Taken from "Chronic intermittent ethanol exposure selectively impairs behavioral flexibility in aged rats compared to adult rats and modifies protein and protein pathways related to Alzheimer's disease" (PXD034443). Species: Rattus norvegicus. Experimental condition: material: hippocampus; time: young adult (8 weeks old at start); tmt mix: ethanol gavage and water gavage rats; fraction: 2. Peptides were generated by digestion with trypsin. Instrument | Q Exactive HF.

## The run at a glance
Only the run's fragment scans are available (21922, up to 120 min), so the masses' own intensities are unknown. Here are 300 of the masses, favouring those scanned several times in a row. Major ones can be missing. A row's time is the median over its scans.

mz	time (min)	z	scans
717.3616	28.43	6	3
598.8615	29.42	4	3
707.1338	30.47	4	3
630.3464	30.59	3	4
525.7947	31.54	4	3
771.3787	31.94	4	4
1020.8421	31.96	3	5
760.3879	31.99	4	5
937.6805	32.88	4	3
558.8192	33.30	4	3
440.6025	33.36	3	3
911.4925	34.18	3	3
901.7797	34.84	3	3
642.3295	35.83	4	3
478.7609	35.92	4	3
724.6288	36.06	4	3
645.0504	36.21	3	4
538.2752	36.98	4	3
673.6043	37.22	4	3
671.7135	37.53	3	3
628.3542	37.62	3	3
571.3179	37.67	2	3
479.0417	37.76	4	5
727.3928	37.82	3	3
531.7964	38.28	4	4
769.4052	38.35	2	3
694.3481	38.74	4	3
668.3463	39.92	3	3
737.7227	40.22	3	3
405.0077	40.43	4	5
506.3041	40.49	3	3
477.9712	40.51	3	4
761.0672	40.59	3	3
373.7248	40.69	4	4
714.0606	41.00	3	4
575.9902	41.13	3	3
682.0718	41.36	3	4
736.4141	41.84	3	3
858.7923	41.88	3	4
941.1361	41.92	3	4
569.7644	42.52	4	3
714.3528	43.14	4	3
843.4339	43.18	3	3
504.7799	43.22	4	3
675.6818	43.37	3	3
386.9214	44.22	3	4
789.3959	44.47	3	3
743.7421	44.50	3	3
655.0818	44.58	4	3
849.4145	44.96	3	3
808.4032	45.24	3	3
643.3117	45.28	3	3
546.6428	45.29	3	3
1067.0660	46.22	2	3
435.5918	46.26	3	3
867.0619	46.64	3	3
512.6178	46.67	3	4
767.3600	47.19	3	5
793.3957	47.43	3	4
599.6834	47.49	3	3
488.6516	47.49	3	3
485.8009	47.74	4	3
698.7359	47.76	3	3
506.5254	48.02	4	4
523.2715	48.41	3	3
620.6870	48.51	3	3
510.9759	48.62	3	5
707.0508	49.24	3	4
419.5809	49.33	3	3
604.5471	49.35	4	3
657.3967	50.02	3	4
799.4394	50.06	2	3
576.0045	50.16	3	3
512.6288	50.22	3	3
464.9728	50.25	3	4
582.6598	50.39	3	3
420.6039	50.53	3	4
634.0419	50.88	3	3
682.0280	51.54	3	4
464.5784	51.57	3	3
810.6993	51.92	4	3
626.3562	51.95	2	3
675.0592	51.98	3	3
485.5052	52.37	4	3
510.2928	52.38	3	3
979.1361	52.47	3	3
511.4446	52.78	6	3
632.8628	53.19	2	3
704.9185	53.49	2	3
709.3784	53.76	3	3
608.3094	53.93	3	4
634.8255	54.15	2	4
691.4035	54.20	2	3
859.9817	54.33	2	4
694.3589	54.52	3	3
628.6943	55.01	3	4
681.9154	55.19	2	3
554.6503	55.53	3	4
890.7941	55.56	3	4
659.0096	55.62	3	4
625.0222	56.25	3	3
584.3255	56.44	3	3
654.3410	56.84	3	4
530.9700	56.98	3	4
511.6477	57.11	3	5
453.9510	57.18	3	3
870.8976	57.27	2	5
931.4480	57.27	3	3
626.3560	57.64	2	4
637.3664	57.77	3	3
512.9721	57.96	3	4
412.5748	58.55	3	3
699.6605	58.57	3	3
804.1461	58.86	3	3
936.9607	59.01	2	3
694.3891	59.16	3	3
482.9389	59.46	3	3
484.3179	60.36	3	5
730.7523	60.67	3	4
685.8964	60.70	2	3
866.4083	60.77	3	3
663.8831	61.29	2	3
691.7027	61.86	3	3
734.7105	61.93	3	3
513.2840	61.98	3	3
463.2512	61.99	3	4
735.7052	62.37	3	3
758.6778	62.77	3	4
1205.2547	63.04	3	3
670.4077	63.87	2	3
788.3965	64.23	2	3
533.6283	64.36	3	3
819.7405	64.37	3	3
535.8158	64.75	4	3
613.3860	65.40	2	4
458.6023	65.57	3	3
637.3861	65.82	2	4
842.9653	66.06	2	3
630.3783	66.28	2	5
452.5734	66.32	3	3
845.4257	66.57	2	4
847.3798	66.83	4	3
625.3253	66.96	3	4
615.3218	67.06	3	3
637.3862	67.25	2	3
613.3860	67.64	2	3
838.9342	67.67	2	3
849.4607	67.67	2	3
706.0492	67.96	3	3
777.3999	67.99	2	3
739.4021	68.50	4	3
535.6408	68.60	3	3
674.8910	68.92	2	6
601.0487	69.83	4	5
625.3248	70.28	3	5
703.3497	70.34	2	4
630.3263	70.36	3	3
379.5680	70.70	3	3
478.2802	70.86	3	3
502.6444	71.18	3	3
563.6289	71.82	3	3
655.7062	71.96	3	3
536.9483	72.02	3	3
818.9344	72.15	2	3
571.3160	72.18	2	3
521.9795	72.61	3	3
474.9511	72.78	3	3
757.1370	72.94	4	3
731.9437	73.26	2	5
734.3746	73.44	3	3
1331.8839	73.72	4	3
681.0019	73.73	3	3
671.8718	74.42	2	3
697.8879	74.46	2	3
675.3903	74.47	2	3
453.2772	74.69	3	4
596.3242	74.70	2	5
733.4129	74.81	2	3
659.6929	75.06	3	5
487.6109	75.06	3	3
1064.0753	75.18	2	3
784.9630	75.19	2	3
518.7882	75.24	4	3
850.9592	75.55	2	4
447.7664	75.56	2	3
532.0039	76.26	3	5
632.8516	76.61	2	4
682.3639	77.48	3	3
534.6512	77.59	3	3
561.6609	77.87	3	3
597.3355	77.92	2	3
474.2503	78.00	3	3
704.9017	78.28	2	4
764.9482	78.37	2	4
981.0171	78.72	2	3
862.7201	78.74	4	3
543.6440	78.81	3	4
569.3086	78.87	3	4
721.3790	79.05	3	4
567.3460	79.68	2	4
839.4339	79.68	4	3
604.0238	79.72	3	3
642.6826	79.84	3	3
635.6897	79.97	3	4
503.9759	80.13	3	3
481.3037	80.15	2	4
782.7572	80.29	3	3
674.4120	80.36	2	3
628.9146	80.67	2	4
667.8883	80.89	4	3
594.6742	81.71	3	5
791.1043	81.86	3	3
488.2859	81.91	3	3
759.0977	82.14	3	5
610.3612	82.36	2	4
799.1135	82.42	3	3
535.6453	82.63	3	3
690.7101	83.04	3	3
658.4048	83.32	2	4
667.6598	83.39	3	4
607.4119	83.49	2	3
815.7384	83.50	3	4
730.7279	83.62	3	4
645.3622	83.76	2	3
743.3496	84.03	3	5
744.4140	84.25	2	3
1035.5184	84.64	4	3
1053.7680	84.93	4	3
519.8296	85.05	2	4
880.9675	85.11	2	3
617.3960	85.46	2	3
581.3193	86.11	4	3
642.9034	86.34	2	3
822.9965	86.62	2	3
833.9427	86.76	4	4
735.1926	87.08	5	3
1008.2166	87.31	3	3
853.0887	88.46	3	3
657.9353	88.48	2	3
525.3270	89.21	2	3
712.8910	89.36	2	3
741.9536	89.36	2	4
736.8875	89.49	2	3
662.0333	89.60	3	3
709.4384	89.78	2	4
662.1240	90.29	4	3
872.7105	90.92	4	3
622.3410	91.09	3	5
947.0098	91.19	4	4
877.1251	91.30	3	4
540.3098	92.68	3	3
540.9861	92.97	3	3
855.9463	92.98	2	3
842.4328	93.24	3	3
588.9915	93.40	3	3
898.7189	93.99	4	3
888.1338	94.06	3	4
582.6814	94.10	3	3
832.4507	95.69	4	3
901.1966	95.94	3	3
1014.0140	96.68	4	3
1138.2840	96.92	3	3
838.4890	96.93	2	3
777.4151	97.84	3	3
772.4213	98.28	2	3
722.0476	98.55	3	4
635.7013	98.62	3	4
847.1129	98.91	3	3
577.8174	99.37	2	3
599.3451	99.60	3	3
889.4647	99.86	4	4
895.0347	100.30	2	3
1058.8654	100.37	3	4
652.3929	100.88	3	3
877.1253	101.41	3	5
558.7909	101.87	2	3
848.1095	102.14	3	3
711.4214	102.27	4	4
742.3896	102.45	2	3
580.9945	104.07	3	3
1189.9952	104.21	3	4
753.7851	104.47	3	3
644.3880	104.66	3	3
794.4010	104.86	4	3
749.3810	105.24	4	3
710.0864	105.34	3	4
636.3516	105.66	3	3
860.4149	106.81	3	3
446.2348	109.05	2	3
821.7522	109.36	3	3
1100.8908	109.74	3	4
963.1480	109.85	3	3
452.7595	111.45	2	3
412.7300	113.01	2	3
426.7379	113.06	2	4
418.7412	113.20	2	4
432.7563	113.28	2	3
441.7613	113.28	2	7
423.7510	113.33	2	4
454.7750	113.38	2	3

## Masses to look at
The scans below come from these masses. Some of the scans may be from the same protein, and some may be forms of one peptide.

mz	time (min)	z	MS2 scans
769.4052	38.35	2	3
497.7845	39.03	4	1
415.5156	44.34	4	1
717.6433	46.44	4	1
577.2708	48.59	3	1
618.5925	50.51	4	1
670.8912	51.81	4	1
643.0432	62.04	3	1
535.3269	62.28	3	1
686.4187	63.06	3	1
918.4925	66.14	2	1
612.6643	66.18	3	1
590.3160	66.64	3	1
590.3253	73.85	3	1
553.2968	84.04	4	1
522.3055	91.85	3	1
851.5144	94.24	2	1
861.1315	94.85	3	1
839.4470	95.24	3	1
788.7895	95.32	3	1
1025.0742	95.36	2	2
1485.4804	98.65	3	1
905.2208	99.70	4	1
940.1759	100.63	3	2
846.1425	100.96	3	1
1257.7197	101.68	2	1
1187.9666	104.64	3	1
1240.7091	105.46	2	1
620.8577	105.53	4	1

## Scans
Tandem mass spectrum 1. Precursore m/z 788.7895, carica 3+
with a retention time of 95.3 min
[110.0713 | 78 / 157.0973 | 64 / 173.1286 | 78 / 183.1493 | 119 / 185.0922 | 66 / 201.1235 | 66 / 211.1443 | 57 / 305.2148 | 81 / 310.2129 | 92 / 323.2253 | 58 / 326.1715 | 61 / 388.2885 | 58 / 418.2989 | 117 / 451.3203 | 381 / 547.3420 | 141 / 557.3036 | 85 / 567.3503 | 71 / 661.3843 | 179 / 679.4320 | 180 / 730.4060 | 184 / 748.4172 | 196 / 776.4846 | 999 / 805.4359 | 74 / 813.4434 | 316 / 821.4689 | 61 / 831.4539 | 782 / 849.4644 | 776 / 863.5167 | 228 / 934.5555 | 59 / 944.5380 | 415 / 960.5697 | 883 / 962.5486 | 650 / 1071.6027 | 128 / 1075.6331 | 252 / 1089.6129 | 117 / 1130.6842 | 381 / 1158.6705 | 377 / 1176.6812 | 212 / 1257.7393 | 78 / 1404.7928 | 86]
Peptide matches:
#1 [+304.2071]-LENSTLLTVEPSPLDK[+304.2071]: 99%
Matched peaks: 157.0973: int(PS-CO), 173.1286: int(TV-CO), 183.1493: int(PL-CO), 185.0922: int(PS), 201.1235: int(TV), 211.1443: int(PL), 305.2148: whole tag, 326.1715: int(VEP), 418.2989: b1, 451.3203: y1, 547.3420: b2, 661.3843: b3, 679.4320: y3, 730.4060: b4-H2O, 748.4172: b4, 776.4846: y4, 821.4689: a5, 831.4539: b5-H2O, 849.4644: b5, 863.5167: y5, 934.5555: a6, 944.5380: b6-H2O, 960.5697: y6, 962.5486: b6, 1071.6027: y7-H2O, 1075.6331: b7, 1089.6129: y7, 1158.6705: b8-H2O, 1176.6812: b8, 1257.7393: b9-H2O, 1404.7928: b10

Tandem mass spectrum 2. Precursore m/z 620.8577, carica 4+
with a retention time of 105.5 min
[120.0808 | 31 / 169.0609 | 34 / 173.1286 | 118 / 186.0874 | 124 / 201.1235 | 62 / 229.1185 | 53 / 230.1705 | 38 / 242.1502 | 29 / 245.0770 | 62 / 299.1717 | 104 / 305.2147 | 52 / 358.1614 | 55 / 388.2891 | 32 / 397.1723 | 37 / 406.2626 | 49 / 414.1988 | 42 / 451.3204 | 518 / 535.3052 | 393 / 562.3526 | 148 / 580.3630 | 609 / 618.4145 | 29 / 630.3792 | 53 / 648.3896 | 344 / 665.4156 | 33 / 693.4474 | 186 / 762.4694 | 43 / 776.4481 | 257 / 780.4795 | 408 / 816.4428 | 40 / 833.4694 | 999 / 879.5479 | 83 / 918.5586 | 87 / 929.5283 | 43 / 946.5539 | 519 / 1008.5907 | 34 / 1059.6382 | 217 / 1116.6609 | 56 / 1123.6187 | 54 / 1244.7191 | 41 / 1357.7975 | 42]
Peptide matches:
#1 [+304.2071]-TELQGLIGQLDEVSLEK[+304.2071]: 99%
Matched peaks: 173.1286: int(SL-CO), 186.0874: int(QG), 201.1235: int(SL), 229.1185: int(LD), 242.1502: int(LQ), 245.0770: int(DE), 299.1717: int(LQG), 305.2147: whole tag, 358.1614: int(LDE), 406.2626: b1, 414.1988: int(GQLD), 451.3204: y1, 535.3052: b2, 562.3526: y2-H2O, 580.3630: y2, 630.3792: b3-H2O, 648.3896: b3, 693.4474: y3, 762.4694: y4-H2O, 776.4481: b4, 780.4795: y4, 816.4428: b5-NH3, 833.4694: b5, 879.5479: y5, 918.5586: a6, 929.5283: b6-NH3, 946.5539: b6, 1008.5907: y6, 1059.6382: b7, 1116.6609: b8, 1123.6187: y7, 1244.7191: b9, 1357.7975: b10

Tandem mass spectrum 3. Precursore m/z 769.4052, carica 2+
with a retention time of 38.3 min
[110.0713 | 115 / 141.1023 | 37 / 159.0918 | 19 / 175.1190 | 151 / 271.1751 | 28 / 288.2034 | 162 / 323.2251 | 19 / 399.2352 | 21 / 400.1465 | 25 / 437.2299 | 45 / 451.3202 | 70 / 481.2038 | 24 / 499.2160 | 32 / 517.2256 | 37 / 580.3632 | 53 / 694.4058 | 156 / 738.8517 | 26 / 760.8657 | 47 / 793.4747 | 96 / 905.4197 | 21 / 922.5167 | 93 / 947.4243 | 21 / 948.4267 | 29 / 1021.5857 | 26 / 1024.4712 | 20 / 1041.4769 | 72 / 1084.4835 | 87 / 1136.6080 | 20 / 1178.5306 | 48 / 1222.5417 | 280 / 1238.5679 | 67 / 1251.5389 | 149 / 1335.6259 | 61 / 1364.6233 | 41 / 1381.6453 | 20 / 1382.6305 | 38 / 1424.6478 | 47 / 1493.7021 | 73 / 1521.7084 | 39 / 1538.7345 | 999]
Peptide matches:
#1 VGGTSDVEVNEK[+304.2071]: 99%
Matched peaks: 451.3202: y1, 499.2160: b6-H2O, 517.2256: b6, 580.3632: y2, 694.4058: y3, 793.4747: y4, 922.5167: y5, 1021.5857: y6, 1136.6080: y7

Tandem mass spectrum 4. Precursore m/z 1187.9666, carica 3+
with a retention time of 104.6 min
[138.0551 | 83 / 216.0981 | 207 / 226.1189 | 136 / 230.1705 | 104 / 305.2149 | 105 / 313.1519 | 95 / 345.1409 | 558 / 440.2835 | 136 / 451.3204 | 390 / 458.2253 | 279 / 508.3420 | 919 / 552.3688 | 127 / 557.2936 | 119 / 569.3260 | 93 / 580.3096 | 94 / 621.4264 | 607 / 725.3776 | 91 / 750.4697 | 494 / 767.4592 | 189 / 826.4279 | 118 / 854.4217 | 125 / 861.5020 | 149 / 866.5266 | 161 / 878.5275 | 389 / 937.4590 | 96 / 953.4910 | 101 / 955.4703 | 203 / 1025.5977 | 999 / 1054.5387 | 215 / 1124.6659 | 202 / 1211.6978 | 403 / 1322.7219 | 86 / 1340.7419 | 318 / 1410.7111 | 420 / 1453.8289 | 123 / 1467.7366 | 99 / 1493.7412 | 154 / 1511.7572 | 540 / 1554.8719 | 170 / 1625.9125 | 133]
Peptide matches:
#1 [+304.2071]-TNEIVEEQYTPQSLATLESVFQELGK[+304.2071]: 99%
Matched peaks: 216.0981: int(QS), 226.1189: int(PQ), 305.2149: whole tag, 313.1519: int(PQS), 451.3204: y1, 508.3420: y2, 621.4264: y3, 750.4697: y4, 861.5020: b5, 878.5275: y5, 1025.5977: y6, 1124.6659: y7, 1211.6978: y8, 1322.7219: y9-H2O, 1340.7419: y9, 1410.7111: b9, 1453.8289: y10, 1493.7412: b10-H2O, 1511.7572: b10, 1554.8719: y11, 1625.9125: y12

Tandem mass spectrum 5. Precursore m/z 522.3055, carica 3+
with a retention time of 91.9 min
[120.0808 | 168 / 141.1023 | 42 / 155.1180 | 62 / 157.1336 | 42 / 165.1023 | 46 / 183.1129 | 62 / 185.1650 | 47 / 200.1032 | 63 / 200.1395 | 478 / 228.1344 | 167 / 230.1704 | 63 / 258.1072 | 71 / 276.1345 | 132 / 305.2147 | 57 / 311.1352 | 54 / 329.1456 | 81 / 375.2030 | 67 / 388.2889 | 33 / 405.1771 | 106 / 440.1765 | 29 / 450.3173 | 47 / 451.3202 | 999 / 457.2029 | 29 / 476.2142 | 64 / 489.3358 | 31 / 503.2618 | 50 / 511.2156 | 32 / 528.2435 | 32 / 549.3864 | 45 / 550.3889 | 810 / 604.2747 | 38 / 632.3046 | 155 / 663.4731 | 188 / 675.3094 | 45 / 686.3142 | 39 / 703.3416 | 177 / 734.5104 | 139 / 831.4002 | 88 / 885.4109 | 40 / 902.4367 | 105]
Peptide matches:
#1 NIFQEAQALVK[+304.2071]: 99%
Matched peaks: 120.0808: imm. F, 200.1032: int(AQ), 200.1395: a2, 228.1344: b2, 258.1072: int(QE), 276.1345: int(FQ), 305.2147: whole tag, 311.1352: int(QEA-H2O), 329.1456: int(QEA), 375.2030: b3, 405.1771: int(FQE), 451.3202: y1, 457.2029: int(QEAQ), 476.2142: int(FQEA), 503.2618: b4, 550.3889: y2, 632.3046: b5, 663.4731: y3, 686.3142: b6-NH3, 703.3416: b6, 734.5104: y4, 831.4002: b7, 885.4109: b8-NH3, 902.4367: b8

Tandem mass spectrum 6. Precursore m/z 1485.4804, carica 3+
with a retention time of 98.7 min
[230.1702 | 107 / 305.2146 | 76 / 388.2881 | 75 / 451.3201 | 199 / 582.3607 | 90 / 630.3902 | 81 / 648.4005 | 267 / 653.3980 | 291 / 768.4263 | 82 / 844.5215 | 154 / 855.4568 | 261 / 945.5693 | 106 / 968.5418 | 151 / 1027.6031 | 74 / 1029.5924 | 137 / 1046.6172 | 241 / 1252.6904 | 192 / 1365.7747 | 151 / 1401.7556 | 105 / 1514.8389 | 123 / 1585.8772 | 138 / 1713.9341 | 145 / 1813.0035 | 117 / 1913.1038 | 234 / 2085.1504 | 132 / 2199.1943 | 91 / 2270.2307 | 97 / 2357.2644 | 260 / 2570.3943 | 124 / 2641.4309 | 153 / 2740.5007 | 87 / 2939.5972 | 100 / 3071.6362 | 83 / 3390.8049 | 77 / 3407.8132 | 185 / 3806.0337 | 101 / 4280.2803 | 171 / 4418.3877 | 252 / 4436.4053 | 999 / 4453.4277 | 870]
Peptide matches:
#1 QSK[+304.2071]PVTTPEEIAQVATISANGDK[+304.2071]DIGNIISDAMK[+304.2071]: 98%
Matched peaks: 305.2146: whole tag, 451.3201: y1, 582.3607: y2, 630.3902: b3-H2O, 648.4005: b3, 653.3980: y3, 768.4263: y4, 844.5215: b5, 855.4568: y5, 945.5693: b6, 968.5418: y6, 1029.5924: b7-NH3, 1046.6172: b7, 1252.6904: y9, 1365.7747: y10, 1401.7556: b10, 1514.8389: b11, 1585.8772: b12, 1713.9341: b13, 1813.0035: b14, 1913.1038: y12, 2085.1504: y14, 2199.1943: y15, 2270.2307: y16, 2357.2644: y17, 3071.6362: b24-H2O, 3390.8049: y27-H2O

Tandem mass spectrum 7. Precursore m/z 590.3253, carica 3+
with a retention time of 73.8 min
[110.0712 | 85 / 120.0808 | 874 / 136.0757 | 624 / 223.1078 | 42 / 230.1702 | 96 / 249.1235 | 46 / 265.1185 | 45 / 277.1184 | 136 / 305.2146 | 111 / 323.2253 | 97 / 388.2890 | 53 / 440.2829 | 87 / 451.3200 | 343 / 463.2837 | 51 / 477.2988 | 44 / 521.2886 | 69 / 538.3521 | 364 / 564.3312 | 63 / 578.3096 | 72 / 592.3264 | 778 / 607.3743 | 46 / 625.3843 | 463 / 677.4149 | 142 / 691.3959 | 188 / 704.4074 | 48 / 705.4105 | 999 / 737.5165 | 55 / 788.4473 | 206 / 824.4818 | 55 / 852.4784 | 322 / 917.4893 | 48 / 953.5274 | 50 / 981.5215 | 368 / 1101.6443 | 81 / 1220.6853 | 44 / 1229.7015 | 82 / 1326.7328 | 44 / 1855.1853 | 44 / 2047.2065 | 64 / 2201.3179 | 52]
Peptide matches:
#1 [+304.2071]-GTEIFEYSSK[+304.2071]: 99%
Matched peaks: 120.0808: imm. F, 136.0757: imm. Y, 249.1235: int(FE-CO), 277.1184: int(FE), 305.2146: whole tag, 451.3200: y1, 463.2837: b2, 538.3521: y2, 564.3312: a3, 592.3264: b3, 607.3743: y3-H2O, 625.3843: y3, 677.4149: a4, 705.4105: b4, 788.4473: y4, 824.4818: a5, 852.4784: b5, 917.4893: y5, 953.5274: a6, 981.5215: b6

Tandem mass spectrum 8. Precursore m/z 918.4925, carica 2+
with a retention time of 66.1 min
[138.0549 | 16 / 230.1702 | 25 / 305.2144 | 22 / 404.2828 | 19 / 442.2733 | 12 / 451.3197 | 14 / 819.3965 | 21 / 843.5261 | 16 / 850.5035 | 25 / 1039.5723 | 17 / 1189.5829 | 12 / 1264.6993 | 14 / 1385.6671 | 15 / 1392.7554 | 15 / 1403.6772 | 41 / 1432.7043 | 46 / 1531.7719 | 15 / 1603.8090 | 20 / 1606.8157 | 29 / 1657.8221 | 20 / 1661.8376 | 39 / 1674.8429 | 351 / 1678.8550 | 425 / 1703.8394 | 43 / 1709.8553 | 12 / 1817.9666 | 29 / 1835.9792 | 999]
Peptide matches:
#1 [+304.2071]-VGSVLQEGC[+57.0215]EK[+304.2071] with a sodium ion in place of a proton (+21.982 Da); the site is not settled: 40%
Matched peaks: 305.2144: whole tag, 404.2828: b1, 451.3197: y1, 1039.5723: b7, 1189.5829: y7, 1385.6671: b10, 1432.7043: y10, 1835.9792: parent

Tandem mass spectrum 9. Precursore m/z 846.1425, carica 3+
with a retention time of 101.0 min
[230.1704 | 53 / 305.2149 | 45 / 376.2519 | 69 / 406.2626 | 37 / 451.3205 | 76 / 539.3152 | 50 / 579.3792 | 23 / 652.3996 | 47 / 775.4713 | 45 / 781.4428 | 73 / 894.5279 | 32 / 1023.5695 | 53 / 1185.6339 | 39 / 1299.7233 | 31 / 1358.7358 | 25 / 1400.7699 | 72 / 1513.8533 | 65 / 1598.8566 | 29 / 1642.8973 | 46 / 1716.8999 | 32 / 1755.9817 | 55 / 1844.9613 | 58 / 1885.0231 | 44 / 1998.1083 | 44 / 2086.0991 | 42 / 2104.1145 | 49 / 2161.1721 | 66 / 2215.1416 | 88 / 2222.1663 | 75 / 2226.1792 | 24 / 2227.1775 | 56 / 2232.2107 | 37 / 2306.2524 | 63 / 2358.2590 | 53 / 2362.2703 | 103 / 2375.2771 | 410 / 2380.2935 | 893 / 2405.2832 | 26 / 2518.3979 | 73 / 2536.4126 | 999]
Peptide matches:
#1 [+304.2071]-AYLELEITLSQEQIQK[+304.2071] and a sodium ion in place of a proton (+21.982 Da), position not fixed by the fragments: 90%
Matched peaks: 305.2149: whole tag, 376.2519: b1, 451.3205: y1, 539.3152: b2, 579.3792: y2, 652.3996: b3, 781.4428: b4, 894.5279: b5, 1023.5695: b6, 1299.7233: y8, 1400.7699: y9, 1513.8533: y10, 1642.8973: y11, 1716.8999: b12, 1755.9817: y12, 1844.9613: b13, 1885.0231: y13, 1998.1083: y14, 2086.0991: b15, 2161.1721: y15, 2536.4126: parent

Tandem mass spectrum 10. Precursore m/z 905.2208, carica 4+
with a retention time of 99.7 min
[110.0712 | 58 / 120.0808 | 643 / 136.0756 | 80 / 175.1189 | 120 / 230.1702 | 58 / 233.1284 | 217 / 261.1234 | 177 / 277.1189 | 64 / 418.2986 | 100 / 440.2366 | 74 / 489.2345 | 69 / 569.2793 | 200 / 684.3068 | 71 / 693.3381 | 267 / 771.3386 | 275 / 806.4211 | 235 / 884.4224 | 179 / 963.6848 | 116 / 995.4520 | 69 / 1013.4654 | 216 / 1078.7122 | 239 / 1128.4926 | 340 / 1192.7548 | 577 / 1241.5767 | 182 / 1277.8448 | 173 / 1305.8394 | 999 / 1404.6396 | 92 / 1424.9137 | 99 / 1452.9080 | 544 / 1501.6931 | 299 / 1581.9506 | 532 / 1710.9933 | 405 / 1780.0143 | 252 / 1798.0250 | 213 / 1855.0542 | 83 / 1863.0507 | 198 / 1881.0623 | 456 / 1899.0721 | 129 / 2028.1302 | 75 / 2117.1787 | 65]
Peptide matches:
#1 [+304.2071]-LIK[+304.2071]DNLFEESTFAPYIDELSDEQHR: 99%
Matched peaks: 110.0712: imm. H, 120.0808: imm. F, 136.0756: imm. Y, 175.1189: y1, 233.1284: int(PY-CO), 261.1234: int(PY), 277.1189: int(FE), 418.2986: b1, 440.2366: y3, 489.2345: int(PYID), 569.2793: y4, 684.3068: y5, 771.3386: y6, 884.4224: y7, 963.6848: b3, 995.4520: y8-H2O, 1013.4654: y8, 1078.7122: b4, 1128.4926: y9, 1192.7548: b5, 1241.5767: y10, 1277.8448: a6, 1305.8394: b6, 1404.6396: y11, 1424.9137: a7, 1452.9080: b7, 1501.6931: y12, 1581.9506: b8, 1710.9933: b9, 1780.0143: b10-H2O, 1798.0250: b10, 1881.0623: b11-H2O, 1899.0721: b11, 2028.1302: b12-H2O, 2117.1787: b13

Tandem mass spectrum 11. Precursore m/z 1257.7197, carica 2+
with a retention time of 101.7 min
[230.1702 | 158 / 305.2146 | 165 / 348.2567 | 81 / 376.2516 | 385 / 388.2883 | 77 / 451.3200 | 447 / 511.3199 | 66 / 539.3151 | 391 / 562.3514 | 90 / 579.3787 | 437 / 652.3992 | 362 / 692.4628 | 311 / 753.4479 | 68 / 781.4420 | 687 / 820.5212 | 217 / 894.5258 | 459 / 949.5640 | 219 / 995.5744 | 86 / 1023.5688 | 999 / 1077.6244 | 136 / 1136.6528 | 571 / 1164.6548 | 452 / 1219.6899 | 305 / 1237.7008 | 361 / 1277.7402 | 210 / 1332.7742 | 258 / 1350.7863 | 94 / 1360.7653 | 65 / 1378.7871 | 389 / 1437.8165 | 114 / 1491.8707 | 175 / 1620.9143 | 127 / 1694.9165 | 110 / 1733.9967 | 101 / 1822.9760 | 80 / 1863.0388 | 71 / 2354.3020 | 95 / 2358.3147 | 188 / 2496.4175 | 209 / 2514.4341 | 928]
Compared with scan 9, this peptide measures about 21.98 Da lighter. The peaks in common include that scan's b1, b2, b3, b4, b5, b6, y1 and y2. Shifted by that mass: scan 9's b12 to 1694.9165, b13 to 1822.9760, y8 to 1277.7402, y9 to 1378.7871, y10 to 1491.8707.
Peptide matches:
#1 [+304.2071]-AYLELEITLSQEQIQK[+304.2071]: 99%
Matched peaks: 305.2146: whole tag, 348.2567: a1, 376.2516: b1, 451.3200: y1, 511.3199: a2, 539.3151: b2, 562.3514: y2-NH3, 579.3787: y2, 652.3992: b3, 692.4628: y3, 753.4479: a4, 781.4420: b4, 820.5212: y4, 894.5258: b5, 949.5640: y5, 995.5744: a6, 1023.5688: b6, 1077.6244: y6, 1136.6528: b7, 1164.6548: y7, 1219.6899: b8-H2O, 1237.7008: b8, 1277.7402: y8, 1332.7742: b9-H2O, 1350.7863: b9, 1360.7653: y9-H2O, 1378.7871: y9, 1437.8165: b10, 1491.8707: y10, 1620.9143: y11, 1694.9165: b12, 1733.9967: y12, 1822.9760: b13, 1863.0388: y13, 2514.4341: parent

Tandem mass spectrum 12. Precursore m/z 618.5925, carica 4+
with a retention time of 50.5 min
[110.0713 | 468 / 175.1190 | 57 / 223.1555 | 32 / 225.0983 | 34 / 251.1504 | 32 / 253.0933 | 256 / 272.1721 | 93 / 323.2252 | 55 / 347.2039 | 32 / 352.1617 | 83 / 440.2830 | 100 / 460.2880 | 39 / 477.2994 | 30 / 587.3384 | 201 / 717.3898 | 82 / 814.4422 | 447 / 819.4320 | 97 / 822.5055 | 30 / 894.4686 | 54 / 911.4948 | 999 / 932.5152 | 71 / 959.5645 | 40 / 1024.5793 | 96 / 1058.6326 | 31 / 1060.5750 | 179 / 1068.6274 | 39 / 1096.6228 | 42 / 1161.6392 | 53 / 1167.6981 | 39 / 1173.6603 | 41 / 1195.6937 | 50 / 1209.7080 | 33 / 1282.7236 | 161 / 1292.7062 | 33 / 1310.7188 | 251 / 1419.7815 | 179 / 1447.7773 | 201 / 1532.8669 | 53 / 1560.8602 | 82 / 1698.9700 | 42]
Peptide matches:
#1 [+304.2071]-DHVYLQLHHLPPEQLATR: 99%
Matched peaks: 110.0713: imm. H, 175.1190: y1, 223.1555: int(LH-CO), 251.1504: int(LH), 347.2039: y3, 460.2880: y4, 587.3384: b7++, 717.3898: y6, 814.4422: y7, 819.4320: b4, 894.4686: y8-NH3, 911.4948: y8, 932.5152: b5, 1024.5793: y9, 1060.5750: b6, 1161.6392: y10, 1173.6603: b7, 1282.7236: a8, 1292.7062: b8-H2O, 1310.7188: b8, 1419.7815: a9, 1447.7773: b9, 1532.8669: a10, 1560.8602: b10

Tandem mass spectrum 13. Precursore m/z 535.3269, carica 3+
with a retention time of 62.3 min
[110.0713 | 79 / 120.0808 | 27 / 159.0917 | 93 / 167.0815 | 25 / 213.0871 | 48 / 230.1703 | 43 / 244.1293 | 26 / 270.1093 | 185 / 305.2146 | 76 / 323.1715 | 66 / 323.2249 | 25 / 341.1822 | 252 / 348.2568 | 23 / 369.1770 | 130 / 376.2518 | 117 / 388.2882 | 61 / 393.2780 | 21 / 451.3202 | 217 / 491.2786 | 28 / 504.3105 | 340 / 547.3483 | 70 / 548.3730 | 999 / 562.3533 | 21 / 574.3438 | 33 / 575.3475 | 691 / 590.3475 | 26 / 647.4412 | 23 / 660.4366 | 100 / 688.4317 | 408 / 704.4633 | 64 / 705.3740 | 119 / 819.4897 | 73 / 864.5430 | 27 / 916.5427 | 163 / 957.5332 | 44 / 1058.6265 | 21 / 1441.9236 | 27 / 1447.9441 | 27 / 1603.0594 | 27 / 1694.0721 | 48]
Peptide matches:
#1 [+304.2071]-AQALPN[+0.9840]GVPK[+304.2071]: 99%
Matched peaks: 213.0871: int(PN[+0.9840]), 270.1093: int(PN[+0.9840]G), 305.2146: whole tag, 348.2568: a1, 369.1770: int(PN[+0.9840]GV), 376.2518: b1, 451.3202: y1, 504.3105: b2, 547.3483: a3, 548.3730: y2, 575.3475: b3, 647.4412: y3, 660.4366: a4, 688.4317: b4, 704.4633: y4, 819.4897: y5, 916.5427: y6, 957.5332: b7

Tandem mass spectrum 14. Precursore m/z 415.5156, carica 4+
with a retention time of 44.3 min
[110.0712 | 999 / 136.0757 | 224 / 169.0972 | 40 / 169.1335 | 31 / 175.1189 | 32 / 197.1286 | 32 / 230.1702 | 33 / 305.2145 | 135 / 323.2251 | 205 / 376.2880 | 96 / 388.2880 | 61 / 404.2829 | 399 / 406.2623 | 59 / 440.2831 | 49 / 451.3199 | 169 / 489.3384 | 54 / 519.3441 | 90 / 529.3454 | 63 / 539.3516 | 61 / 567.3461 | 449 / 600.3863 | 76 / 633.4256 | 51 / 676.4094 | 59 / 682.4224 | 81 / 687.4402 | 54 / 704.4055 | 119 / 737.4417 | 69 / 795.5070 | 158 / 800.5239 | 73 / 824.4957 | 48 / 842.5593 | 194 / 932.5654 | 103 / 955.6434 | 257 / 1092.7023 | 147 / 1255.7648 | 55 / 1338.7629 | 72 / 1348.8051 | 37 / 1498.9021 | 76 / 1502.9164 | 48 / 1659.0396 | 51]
Peptide matches: unidentified

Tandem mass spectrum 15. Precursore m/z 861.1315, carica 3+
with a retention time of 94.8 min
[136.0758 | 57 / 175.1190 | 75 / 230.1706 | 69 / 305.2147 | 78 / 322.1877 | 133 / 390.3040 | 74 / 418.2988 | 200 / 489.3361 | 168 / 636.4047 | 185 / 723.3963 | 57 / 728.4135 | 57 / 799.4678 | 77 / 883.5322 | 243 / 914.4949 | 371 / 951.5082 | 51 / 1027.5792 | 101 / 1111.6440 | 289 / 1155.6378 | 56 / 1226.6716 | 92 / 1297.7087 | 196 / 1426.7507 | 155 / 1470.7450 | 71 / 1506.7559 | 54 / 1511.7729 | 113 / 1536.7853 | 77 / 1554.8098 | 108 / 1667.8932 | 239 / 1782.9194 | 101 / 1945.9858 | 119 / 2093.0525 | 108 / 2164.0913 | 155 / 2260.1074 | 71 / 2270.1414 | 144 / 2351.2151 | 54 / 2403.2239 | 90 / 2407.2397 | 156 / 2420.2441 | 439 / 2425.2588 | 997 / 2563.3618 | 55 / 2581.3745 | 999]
Peptide matches:
#1 [+304.2071]-LAFYDLQEADLDK[+304.2071]EFR: 99%
Matched peaks: 136.0758: imm. Y, 175.1190: y1, 305.2147: whole tag, 322.1877: y2, 390.3040: a1, 418.2988: b1, 489.3361: b2, 636.4047: b3, 799.4678: b4, 883.5322: y4, 914.4949: b5, 1027.5792: b6, 1111.6440: y6, 1155.6378: b7, 1226.6716: y7, 1297.7087: y8, 1426.7507: y9, 1470.7450: b10, 1536.7853: y10-H2O, 1554.8098: y10, 1667.8932: y11, 1782.9194: y12, 1945.9858: y13, 2093.0525: y14, 2164.0913: y15, 2581.3745: parent

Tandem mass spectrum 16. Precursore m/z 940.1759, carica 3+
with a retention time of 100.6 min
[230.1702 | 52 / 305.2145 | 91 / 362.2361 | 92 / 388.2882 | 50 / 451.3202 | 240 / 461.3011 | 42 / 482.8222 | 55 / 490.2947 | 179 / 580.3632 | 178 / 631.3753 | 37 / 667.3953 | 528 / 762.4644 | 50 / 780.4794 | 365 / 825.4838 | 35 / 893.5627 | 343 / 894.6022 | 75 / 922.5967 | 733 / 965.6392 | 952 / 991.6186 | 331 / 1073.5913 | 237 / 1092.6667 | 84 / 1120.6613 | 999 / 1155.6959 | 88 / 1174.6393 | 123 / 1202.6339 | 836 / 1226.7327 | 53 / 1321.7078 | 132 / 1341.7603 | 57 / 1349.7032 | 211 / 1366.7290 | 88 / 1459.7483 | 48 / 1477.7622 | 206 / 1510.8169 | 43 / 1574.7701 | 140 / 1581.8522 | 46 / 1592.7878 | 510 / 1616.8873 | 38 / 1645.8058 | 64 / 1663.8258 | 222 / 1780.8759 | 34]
Peptide matches:
#1 [+304.2071]-GQK[+304.2071]C[+47.9847]EFQDAYVLLSEK[+304.2071]: 90%
Matched peaks: 305.2145: whole tag, 362.2361: b1, 451.3202: y1, 490.2947: b2, 580.3632: y2, 667.3953: y3, 762.4644: y4-H2O, 780.4794: y4, 893.5627: y5, 894.6022: a3, 922.5967: b3, 1073.5913: b4, 1155.6959: y7, 1174.6393: a5, 1202.6339: b5, 1226.7327: y8, 1321.7078: a6, 1341.7603: y9, 1349.7032: b6, 1459.7483: b7-H2O, 1477.7622: b7, 1574.7701: b8-H2O, 1592.7878: b8, 1616.8873: y11, 1645.8058: b9-H2O, 1663.8258: b9

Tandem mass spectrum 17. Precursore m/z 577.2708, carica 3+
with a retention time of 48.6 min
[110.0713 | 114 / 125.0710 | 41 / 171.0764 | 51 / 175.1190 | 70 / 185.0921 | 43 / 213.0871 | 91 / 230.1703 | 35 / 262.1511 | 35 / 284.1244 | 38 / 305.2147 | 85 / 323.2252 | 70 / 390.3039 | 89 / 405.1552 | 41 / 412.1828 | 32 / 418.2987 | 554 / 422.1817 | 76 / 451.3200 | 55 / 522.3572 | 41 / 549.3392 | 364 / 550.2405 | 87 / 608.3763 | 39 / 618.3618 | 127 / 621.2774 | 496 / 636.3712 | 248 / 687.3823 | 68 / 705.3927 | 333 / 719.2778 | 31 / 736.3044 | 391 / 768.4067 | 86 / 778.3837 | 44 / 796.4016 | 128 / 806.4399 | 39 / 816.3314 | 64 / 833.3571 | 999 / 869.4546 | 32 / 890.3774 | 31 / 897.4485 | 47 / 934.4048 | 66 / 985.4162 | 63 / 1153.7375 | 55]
Peptide matches:
#1 [+304.2071]-IMSC[+57.0215]TPDAQC[+57.0215]SR: 99%
Matched peaks: 175.1190: y1, 185.0921: int(PD-CO), 213.0871: int(PD), 262.1511: y2, 284.1244: int(PDA), 305.2147: whole tag, 390.3039: a1, 405.1552: y3-NH3, 412.1828: int(PDAQ), 418.2987: b1, 422.1817: y3, 549.3392: b2, 550.2405: y4, 608.3763: a3, 618.3618: b3-H2O, 621.2774: y5, 636.3712: b3, 719.2778: y6-NH3, 736.3044: y6, 768.4067: a4, 778.3837: b4-H2O, 796.4016: b4, 816.3314: y7-NH3, 833.3571: y7, 869.4546: a5, 897.4485: b5, 934.4048: y8

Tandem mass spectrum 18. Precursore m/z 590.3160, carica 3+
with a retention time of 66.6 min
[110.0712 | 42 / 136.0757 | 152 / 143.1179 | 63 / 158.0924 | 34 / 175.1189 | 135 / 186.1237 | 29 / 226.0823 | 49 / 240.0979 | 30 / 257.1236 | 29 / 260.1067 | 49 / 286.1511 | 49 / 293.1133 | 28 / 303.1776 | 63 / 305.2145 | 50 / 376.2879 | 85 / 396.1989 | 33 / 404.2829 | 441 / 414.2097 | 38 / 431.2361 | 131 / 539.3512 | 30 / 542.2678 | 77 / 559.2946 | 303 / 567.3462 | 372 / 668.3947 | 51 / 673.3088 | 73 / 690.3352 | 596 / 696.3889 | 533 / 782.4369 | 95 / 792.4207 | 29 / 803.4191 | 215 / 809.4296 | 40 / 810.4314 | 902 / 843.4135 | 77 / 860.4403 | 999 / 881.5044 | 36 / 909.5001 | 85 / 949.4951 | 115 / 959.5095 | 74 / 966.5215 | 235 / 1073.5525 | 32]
Peptide matches:
#1 [+304.2071]-VYENVGLMQQQR: 99%
Matched peaks: 136.0757: imm. Y, 158.0924: y1-NH3, 175.1189: y1, 257.1236: int(QQ), 260.1067: int(MQ), 286.1511: y2-NH3, 293.1133: int(YE), 303.1776: y2, 305.2145: whole tag, 376.2879: a1, 404.2829: b1, 414.2097: y3-NH3, 431.2361: y3, 539.3512: a2, 542.2678: y4-NH3, 559.2946: y4, 567.3462: b2, 668.3947: a3, 673.3088: y5-NH3, 690.3352: y5, 696.3889: b3, 782.4369: a4, 792.4207: b4-H2O, 803.4191: y6, 810.4314: b4, 843.4135: y7-NH3, 860.4403: y7, 881.5044: a5, 909.5001: b5, 949.4951: b6-NH3, 959.5095: y8, 966.5215: b6, 1073.5525: y9

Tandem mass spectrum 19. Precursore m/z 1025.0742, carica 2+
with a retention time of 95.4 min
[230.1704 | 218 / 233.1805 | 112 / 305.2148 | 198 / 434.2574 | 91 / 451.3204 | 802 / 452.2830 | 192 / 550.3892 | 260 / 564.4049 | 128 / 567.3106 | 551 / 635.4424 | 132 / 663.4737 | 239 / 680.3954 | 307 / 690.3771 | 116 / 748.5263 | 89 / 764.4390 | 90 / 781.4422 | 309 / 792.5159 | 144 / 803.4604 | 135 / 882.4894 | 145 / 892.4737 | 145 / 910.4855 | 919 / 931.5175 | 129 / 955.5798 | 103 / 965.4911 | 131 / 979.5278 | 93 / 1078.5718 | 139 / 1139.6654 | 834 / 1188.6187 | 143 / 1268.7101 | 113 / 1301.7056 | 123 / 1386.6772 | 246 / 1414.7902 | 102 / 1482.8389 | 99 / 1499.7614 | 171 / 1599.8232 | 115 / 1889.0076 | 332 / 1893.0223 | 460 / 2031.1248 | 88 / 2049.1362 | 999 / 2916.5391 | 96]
Peptide matches:
#1 [+304.2071]-FDLTEPSYELVK[+304.2071]: 99%
Matched peaks: 305.2148: whole tag, 451.3204: y1, 452.2830: b1, 550.3892: y2, 567.3106: b2, 663.4737: y3, 680.3954: b3, 781.4422: b4, 792.5159: y4, 882.4894: a5, 892.4737: b5-H2O, 910.4855: b5, 955.5798: y5, 1139.6654: y7, 1268.7101: y8, 1386.6772: b9, 1482.8389: y10, 1499.7614: b10, 2049.1362: parent

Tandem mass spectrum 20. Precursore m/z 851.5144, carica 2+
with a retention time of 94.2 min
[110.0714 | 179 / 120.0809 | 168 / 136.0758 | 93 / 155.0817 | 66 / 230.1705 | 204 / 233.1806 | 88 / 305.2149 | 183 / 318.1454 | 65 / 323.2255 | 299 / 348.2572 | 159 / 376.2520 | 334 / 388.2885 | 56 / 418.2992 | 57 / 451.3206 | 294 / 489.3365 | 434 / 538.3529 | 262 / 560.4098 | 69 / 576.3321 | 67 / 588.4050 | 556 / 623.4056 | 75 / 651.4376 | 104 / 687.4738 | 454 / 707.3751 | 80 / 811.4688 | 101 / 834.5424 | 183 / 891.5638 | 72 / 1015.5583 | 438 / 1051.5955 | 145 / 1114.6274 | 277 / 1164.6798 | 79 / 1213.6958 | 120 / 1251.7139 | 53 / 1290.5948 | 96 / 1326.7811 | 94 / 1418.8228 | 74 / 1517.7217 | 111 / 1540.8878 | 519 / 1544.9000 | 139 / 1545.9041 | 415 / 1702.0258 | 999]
Peptide matches:
#1 [+304.2071]-ALVVFGC[+57.0215]ISK[+304.2071]: 99%
Matched peaks: 120.0809: imm. F, 305.2149: whole tag, 348.2572: a1, 376.2520: b1, 451.3206: y1, 489.3365: b2, 538.3529: y2, 560.4098: a3, 588.4050: b3, 651.4376: y3, 687.4738: b4, 811.4688: y4, 834.5424: b5, 891.5638: b6, 1015.5583: y6, 1051.5955: b7, 1114.6274: y7, 1164.6798: b8, 1213.6958: y8, 1251.7139: b9, 1326.7811: y9, 1702.0258: parent

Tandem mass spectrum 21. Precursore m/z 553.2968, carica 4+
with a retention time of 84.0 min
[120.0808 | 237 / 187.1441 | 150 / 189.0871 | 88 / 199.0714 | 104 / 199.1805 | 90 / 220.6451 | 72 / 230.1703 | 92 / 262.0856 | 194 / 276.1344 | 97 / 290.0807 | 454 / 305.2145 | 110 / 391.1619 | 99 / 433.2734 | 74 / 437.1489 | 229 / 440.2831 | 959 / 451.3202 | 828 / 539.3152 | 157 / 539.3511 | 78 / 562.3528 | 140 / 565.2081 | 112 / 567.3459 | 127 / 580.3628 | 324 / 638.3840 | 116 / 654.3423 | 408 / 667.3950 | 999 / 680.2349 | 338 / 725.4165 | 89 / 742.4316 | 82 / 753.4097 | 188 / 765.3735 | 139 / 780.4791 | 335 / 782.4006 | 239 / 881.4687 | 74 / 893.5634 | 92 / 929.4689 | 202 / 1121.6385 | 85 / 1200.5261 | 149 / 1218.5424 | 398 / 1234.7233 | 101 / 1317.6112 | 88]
Compared with scan 16, this peptide measures about 608.35 Da lighter. Recurring here: scan 16's y1, y2, y3, y4 and y5.
Peptide matches:
#1 [+304.2071]-C[+57.0215]EFQDAYVLLSEK[+304.2071]: 99%
Matched peaks: 120.0808: imm. F, 276.1344: int(FQ), 305.2145: whole tag, 391.1619: int(FQD), 451.3202: y1, 562.3528: y2-H2O, 580.3628: y2, 667.3950: y3, 780.4791: y4, 893.5634: y5, 1200.5261: b7-H2O, 1218.5424: b7, 1317.6112: b8

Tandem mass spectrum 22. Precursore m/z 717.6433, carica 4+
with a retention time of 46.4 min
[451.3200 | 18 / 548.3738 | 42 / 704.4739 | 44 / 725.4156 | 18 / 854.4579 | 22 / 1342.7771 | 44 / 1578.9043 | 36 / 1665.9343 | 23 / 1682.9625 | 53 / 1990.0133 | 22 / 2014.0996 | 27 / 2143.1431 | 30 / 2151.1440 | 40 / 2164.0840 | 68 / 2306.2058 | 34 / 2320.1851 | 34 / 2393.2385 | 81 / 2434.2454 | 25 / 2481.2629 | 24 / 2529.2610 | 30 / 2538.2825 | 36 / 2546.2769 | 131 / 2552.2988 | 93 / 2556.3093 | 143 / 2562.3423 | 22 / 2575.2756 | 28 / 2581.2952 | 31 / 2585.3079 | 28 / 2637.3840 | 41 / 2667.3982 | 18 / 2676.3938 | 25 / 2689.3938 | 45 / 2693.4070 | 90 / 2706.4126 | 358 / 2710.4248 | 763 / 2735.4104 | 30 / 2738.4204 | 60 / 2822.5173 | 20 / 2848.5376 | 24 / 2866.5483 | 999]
Peptide matches:
#1 [+304.2071]-GLSYETTESPRPVGQAADRPK[+304.2071]: 90%
Matched peaks: 451.3200: y1, 548.3738: y2, 704.4739: y3, 725.4156: b4, 854.4579: b5, 1342.7771: y10, 1578.9043: y12-NH3, 1665.9343: y13-NH3, 1682.9625: y13, 2014.0996: y16, 2143.1431: y17, 2164.0840: b18, 2306.2058: y18, 2320.1851: b19, 2393.2385: y19

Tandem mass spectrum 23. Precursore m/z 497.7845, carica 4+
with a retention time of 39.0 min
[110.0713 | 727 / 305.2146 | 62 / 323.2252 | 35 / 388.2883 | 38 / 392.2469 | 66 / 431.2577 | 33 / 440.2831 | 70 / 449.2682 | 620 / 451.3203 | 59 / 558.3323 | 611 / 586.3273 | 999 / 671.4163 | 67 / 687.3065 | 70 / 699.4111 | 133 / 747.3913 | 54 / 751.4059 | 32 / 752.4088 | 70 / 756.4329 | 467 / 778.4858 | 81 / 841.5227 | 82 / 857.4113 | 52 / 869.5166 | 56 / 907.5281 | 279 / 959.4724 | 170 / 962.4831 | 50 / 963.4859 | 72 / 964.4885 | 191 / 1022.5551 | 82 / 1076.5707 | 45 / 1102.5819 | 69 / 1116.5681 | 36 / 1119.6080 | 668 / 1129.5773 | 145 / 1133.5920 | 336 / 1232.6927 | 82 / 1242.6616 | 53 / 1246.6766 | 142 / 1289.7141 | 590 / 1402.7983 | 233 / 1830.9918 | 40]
Peptide matches:
#1 [+304.2071]-SGHLGLPDEGNRK[+304.2071]: 99%
Matched peaks: 110.0713: imm. H, 305.2146: whole tag, 392.2469: b1, 431.2577: b2-H2O, 449.2682: b2, 451.3203: y1, 558.3323: a3, 586.3273: b3, 671.4163: a4, 699.4111: b4, 756.4329: b5, 778.4858: y4, 841.5227: a6, 869.5166: b6, 907.5281: y5, 1022.5551: y6, 1102.5819: y7-NH3, 1119.6080: y7, 1232.6927: y8, 1289.7141: y9, 1402.7983: y10

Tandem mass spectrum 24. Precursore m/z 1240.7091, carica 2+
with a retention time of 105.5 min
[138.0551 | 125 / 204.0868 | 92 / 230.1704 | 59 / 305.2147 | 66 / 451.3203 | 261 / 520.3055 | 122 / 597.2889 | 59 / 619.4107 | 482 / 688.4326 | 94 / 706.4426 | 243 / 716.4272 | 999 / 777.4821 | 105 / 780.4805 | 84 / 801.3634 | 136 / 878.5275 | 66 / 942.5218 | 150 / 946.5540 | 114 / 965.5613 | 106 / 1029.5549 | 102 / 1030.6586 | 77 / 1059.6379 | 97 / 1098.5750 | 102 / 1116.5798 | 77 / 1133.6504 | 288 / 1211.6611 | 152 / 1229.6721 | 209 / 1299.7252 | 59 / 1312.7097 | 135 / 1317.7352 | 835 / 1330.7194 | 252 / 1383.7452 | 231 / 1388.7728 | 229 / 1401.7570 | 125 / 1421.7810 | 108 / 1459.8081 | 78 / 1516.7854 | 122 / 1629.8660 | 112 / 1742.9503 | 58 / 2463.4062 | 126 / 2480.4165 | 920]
Same neutral mass as scan 2, at another charge and at about the same time. Shared peaks include scan 2's b6, b7, y1 and y4.
Peptide matches:
#1 [+304.2071]-TELQGLIGQLDEVSLEK[+304.2071]: 90%
Matched peaks: 305.2147: whole tag, 451.3203: y1, 780.4805: y4, 946.5540: b6, 1059.6379: b7, 1421.7810: y10, 2480.4165: parent

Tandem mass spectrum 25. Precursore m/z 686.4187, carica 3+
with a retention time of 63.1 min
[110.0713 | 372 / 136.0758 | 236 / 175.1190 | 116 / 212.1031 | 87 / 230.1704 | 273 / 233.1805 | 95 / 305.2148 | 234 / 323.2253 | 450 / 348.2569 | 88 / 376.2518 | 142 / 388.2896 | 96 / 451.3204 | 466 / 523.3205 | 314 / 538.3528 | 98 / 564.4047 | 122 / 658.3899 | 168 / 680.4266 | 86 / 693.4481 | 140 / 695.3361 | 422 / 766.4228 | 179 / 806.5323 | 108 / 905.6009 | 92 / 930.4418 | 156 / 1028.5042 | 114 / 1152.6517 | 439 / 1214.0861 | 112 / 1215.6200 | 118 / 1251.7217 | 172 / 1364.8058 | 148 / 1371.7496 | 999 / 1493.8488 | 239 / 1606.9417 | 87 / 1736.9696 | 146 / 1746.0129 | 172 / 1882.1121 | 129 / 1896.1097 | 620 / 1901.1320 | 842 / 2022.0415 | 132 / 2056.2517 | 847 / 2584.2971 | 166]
Peptide matches:
#1 [+304.2071]-EK[+304.2071]NGDVIELK[+304.2071]: 99%
Matched peaks: 305.2148: whole tag, 451.3204: y1, 564.4047: y2, 693.4481: y3, 806.5323: y4, 905.6009: y5, 1152.6517: b5, 1251.7217: b6, 1364.8058: b7, 1493.8488: b8, 1606.9417: b9

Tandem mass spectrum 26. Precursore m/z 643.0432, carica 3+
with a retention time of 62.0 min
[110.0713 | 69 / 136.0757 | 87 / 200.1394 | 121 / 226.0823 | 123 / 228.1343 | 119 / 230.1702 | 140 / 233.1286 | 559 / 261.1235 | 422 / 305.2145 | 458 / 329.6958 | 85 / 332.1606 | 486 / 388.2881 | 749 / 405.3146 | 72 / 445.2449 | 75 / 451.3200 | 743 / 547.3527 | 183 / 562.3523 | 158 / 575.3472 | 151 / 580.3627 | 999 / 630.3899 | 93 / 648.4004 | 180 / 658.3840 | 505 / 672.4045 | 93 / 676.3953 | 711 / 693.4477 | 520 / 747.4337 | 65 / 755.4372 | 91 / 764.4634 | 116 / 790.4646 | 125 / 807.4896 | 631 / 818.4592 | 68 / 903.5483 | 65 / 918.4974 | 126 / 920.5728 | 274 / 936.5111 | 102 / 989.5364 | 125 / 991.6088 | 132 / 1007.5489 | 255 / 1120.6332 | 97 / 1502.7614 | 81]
Peptide matches:
#1 ENK[+304.2071]PYALNLEK[+304.2071]: 99%
Matched peaks: 136.0757: imm. Y, 200.1394: int(LN-CO), 226.0823: b2-H2O, 228.1343: int(LN), 233.1286: int(PY-CO), 261.1235: int(PY), 305.2145: whole tag, 329.6958: b3-H2O++, 332.1606: int(PYA), 445.2449: int(PYAL), 451.3200: y1, 547.3527: int(NK[+304.2071]), 562.3523: y2-H2O, 580.3627: y2, 648.4004: a3, 658.3840: b3-H2O, 676.3953: b3, 693.4477: y3, 755.4372: b4-H2O, 764.4634: int(K[+304.2071]PYA), 790.4646: y4-NH3, 807.4896: y4, 903.5483: y5-NH3, 918.4974: b5-H2O, 920.5728: y5, 936.5111: b5, 989.5364: b6-H2O, 991.6088: y6, 1007.5489: b6, 1120.6332: b7

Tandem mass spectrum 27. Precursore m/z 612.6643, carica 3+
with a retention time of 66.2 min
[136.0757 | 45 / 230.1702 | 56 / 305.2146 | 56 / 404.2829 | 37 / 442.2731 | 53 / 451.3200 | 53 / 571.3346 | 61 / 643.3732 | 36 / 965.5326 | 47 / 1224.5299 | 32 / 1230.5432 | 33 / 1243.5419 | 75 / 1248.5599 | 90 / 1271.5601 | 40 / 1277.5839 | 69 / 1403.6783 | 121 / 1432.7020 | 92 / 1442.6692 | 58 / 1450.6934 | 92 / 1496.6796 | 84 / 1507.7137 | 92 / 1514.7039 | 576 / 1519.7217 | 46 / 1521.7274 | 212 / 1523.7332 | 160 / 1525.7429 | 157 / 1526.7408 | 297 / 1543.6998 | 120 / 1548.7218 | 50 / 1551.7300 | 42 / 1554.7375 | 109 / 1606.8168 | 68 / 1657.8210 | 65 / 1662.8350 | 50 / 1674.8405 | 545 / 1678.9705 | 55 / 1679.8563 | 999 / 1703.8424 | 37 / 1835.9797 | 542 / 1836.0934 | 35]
Peptide matches: no confident match

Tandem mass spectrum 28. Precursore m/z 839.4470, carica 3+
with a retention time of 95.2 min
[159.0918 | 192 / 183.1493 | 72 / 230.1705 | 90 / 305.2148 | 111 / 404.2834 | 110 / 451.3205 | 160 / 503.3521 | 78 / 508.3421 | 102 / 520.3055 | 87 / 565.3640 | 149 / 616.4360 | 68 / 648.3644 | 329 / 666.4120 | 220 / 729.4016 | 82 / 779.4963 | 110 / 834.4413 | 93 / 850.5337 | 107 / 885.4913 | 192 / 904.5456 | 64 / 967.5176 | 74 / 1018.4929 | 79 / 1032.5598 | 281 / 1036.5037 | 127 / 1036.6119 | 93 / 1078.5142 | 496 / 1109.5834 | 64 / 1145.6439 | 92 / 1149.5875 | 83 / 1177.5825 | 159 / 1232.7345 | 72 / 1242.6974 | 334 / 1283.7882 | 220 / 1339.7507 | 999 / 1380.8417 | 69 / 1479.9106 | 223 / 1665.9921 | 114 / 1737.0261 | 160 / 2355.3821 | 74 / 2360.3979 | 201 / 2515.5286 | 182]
Peptide matches:
#1 [+304.2071]-SQQWEDVPPIFGVQQQVAR: 99%
Matched peaks: 159.0918: imm. W, 305.2148: whole tag, 520.3055: b2, 648.3644: b3, 729.4016: y6, 834.4413: b4, 885.4913: y8, 1032.5598: y9, 1078.5142: b6, 1145.6439: y10, 1149.5875: a7, 1177.5825: b7, 1242.6974: y11, 1339.7507: y12

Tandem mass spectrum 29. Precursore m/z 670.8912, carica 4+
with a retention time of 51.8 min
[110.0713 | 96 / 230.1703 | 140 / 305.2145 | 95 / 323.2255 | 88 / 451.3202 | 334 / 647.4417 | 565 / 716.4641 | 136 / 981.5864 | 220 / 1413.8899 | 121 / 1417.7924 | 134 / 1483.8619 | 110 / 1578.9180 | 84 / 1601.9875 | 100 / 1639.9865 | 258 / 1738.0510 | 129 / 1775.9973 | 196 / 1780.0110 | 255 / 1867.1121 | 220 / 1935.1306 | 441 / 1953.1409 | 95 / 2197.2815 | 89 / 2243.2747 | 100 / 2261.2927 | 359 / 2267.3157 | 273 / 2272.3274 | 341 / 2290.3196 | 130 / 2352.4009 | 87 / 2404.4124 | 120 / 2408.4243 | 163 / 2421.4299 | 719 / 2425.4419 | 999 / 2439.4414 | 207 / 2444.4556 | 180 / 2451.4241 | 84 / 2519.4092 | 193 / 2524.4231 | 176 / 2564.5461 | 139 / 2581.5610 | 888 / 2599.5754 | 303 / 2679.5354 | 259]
Peptide matches:
#1 [+304.2071]-K[+304.2071]EDK[+304.2071]PEVQS[+79.9663]PVK[+304.2071]: 99%
Matched peaks: 305.2145: whole tag, 451.3202: y1, 647.4417: y3, 716.4641: y4-H3PO4, 981.5864: b3, 1413.8899: b4, 1601.9875: y9-H3PO4, 1639.9865: b6, 1867.1121: b8

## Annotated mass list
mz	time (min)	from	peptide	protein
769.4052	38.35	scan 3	VGGTSDVEVNEK[+304.2071]	Hspd1
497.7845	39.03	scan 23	[+304.2071]-SGHLGLPDEGNRK[+304.2071]	Scg2
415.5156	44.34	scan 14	unknown	-
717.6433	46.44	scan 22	[+304.2071]-GLSYETTESPRPVGQAADRPK[+304.2071]	Rtn1
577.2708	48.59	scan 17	[+304.2071]-IMSC[+57.0215]TPDAQC[+57.0215]SR	Ube2o
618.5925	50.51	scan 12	[+304.2071]-DHVYLQLHHLPPEQLATR	Sdha
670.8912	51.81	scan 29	[+304.2071]-K[+304.2071]EDK[+304.2071]PEVQS[+79.9663]PVK[+304.2071]	Ube2o
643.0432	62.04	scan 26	ENK[+304.2071]PYALNLEK[+304.2071]	Scg2
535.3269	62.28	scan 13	[+304.2071]-AQALPN[+0.9840]GVPK[+304.2071]	Ube2o
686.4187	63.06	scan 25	[+304.2071]-EK[+304.2071]NGDVIELK[+304.2071]	Ptpn11
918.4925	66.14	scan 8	[+304.2071]-VGSVLQEGC[+57.0215]EK[+304.2071], carrying a sodium ion in place of a proton (+21.982 Da) at an undetermined site (only a guess)	Sdha, if the peptide is right
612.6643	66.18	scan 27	unknown	-
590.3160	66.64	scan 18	[+304.2071]-VYENVGLMQQQR	Ptpn11
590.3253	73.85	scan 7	[+304.2071]-GTEIFEYSSK[+304.2071]	Tenm3
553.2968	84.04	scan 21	[+304.2071]-C[+57.0215]EFQDAYVLLSEK[+304.2071]	Hspd1
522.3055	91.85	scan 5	NIFQEAQALVK[+304.2071]	Bag5
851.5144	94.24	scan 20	[+304.2071]-ALVVFGC[+57.0215]ISK[+304.2071]	Nf1
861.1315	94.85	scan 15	[+304.2071]-LAFYDLQEADLDK[+304.2071]EFR	Ogdhl
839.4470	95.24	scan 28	[+304.2071]-SQQWEDVPPIFGVQQQVAR	Tenm3
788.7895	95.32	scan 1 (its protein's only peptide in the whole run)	[+304.2071]-LENSTLLTVEPSPLDK[+304.2071]	Tnfrsf21 (rests on one peptide)
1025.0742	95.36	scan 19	[+304.2071]-FDLTEPSYELVK[+304.2071]	Tenm3
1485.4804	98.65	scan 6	QSK[+304.2071]PVTTPEEIAQVATISANGDK[+304.2071]DIGNIISDAMK[+304.2071]	Hspd1
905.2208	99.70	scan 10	[+304.2071]-LIK[+304.2071]DNLFEESTFAPYIDELSDEQHR	Rtn1
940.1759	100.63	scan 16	[+304.2071]-GQK[+304.2071]C[+47.9847]EFQDAYVLLSEK[+304.2071]	Hspd1
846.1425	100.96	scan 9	[+304.2071]-AYLELEITLSQEQIQK[+304.2071] with a sodium ion in place of a proton (+21.982 Da); the site is not settled	Rtn1
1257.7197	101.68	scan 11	[+304.2071]-AYLELEITLSQEQIQK[+304.2071]	Rtn1
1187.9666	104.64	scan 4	[+304.2071]-TNEIVEEQYTPQSLATLESVFQELGK[+304.2071]	Scg2
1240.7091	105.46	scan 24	[+304.2071]-TELQGLIGQLDEVSLEK[+304.2071]	Bag5
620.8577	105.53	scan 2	[+304.2071]-TELQGLIGQLDEVSLEK[+304.2071]	Bag5

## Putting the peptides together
- Scans 2, 5 and 24: 2 peptides of BAG family molecular chaperone regulator 5 (Bag5, Q5QJC9). These scans cover residues 96-106 and 308-324 of its 447 residues.
- Scans 3, 6, 16 and 21: 4 peptides of 60 kDa heat shock protein, mitochondrial (Hspd1, P63039). These scans cover residues 158-191, 234-249 and 406-417 of its 573 residues.
- Scans 4, 23 and 26: 3 peptides of Secretogranin-2 (Scg2, P10362). These scans cover residues 133-143, 184-209 and 287-299 of its 619 residues.
- Scans 7, 19 and 28: 3 peptides of Teneurin transmembrane protein 3 (Tenm3, A0ABK0M886). These scans cover residues 2222-2231 and 2450-2480 of its 2720 residues.
- Scans 9, 10, 11 and 22: 3 peptides of Reticulon-1 (Rtn1, Q64548). These scans cover residues 247-271, 363-383 and 660-675 of its 777 residues.
- Scans 13, 17 and 29: 3 peptides of (E3-independent) E2 ubiquitin-conjugating enzyme (Ube2o, A0A8I6A0W6). These scans cover residues 395-406, 888-899 and 1155-1164 of its 1291 residues.
- Scans 18 and 25: 2 peptides of Tyrosine-protein phosphatase non-receptor type 11 (Ptpn11, P41499). These scans cover residues 90-99 and 579-590 of its 593 residues.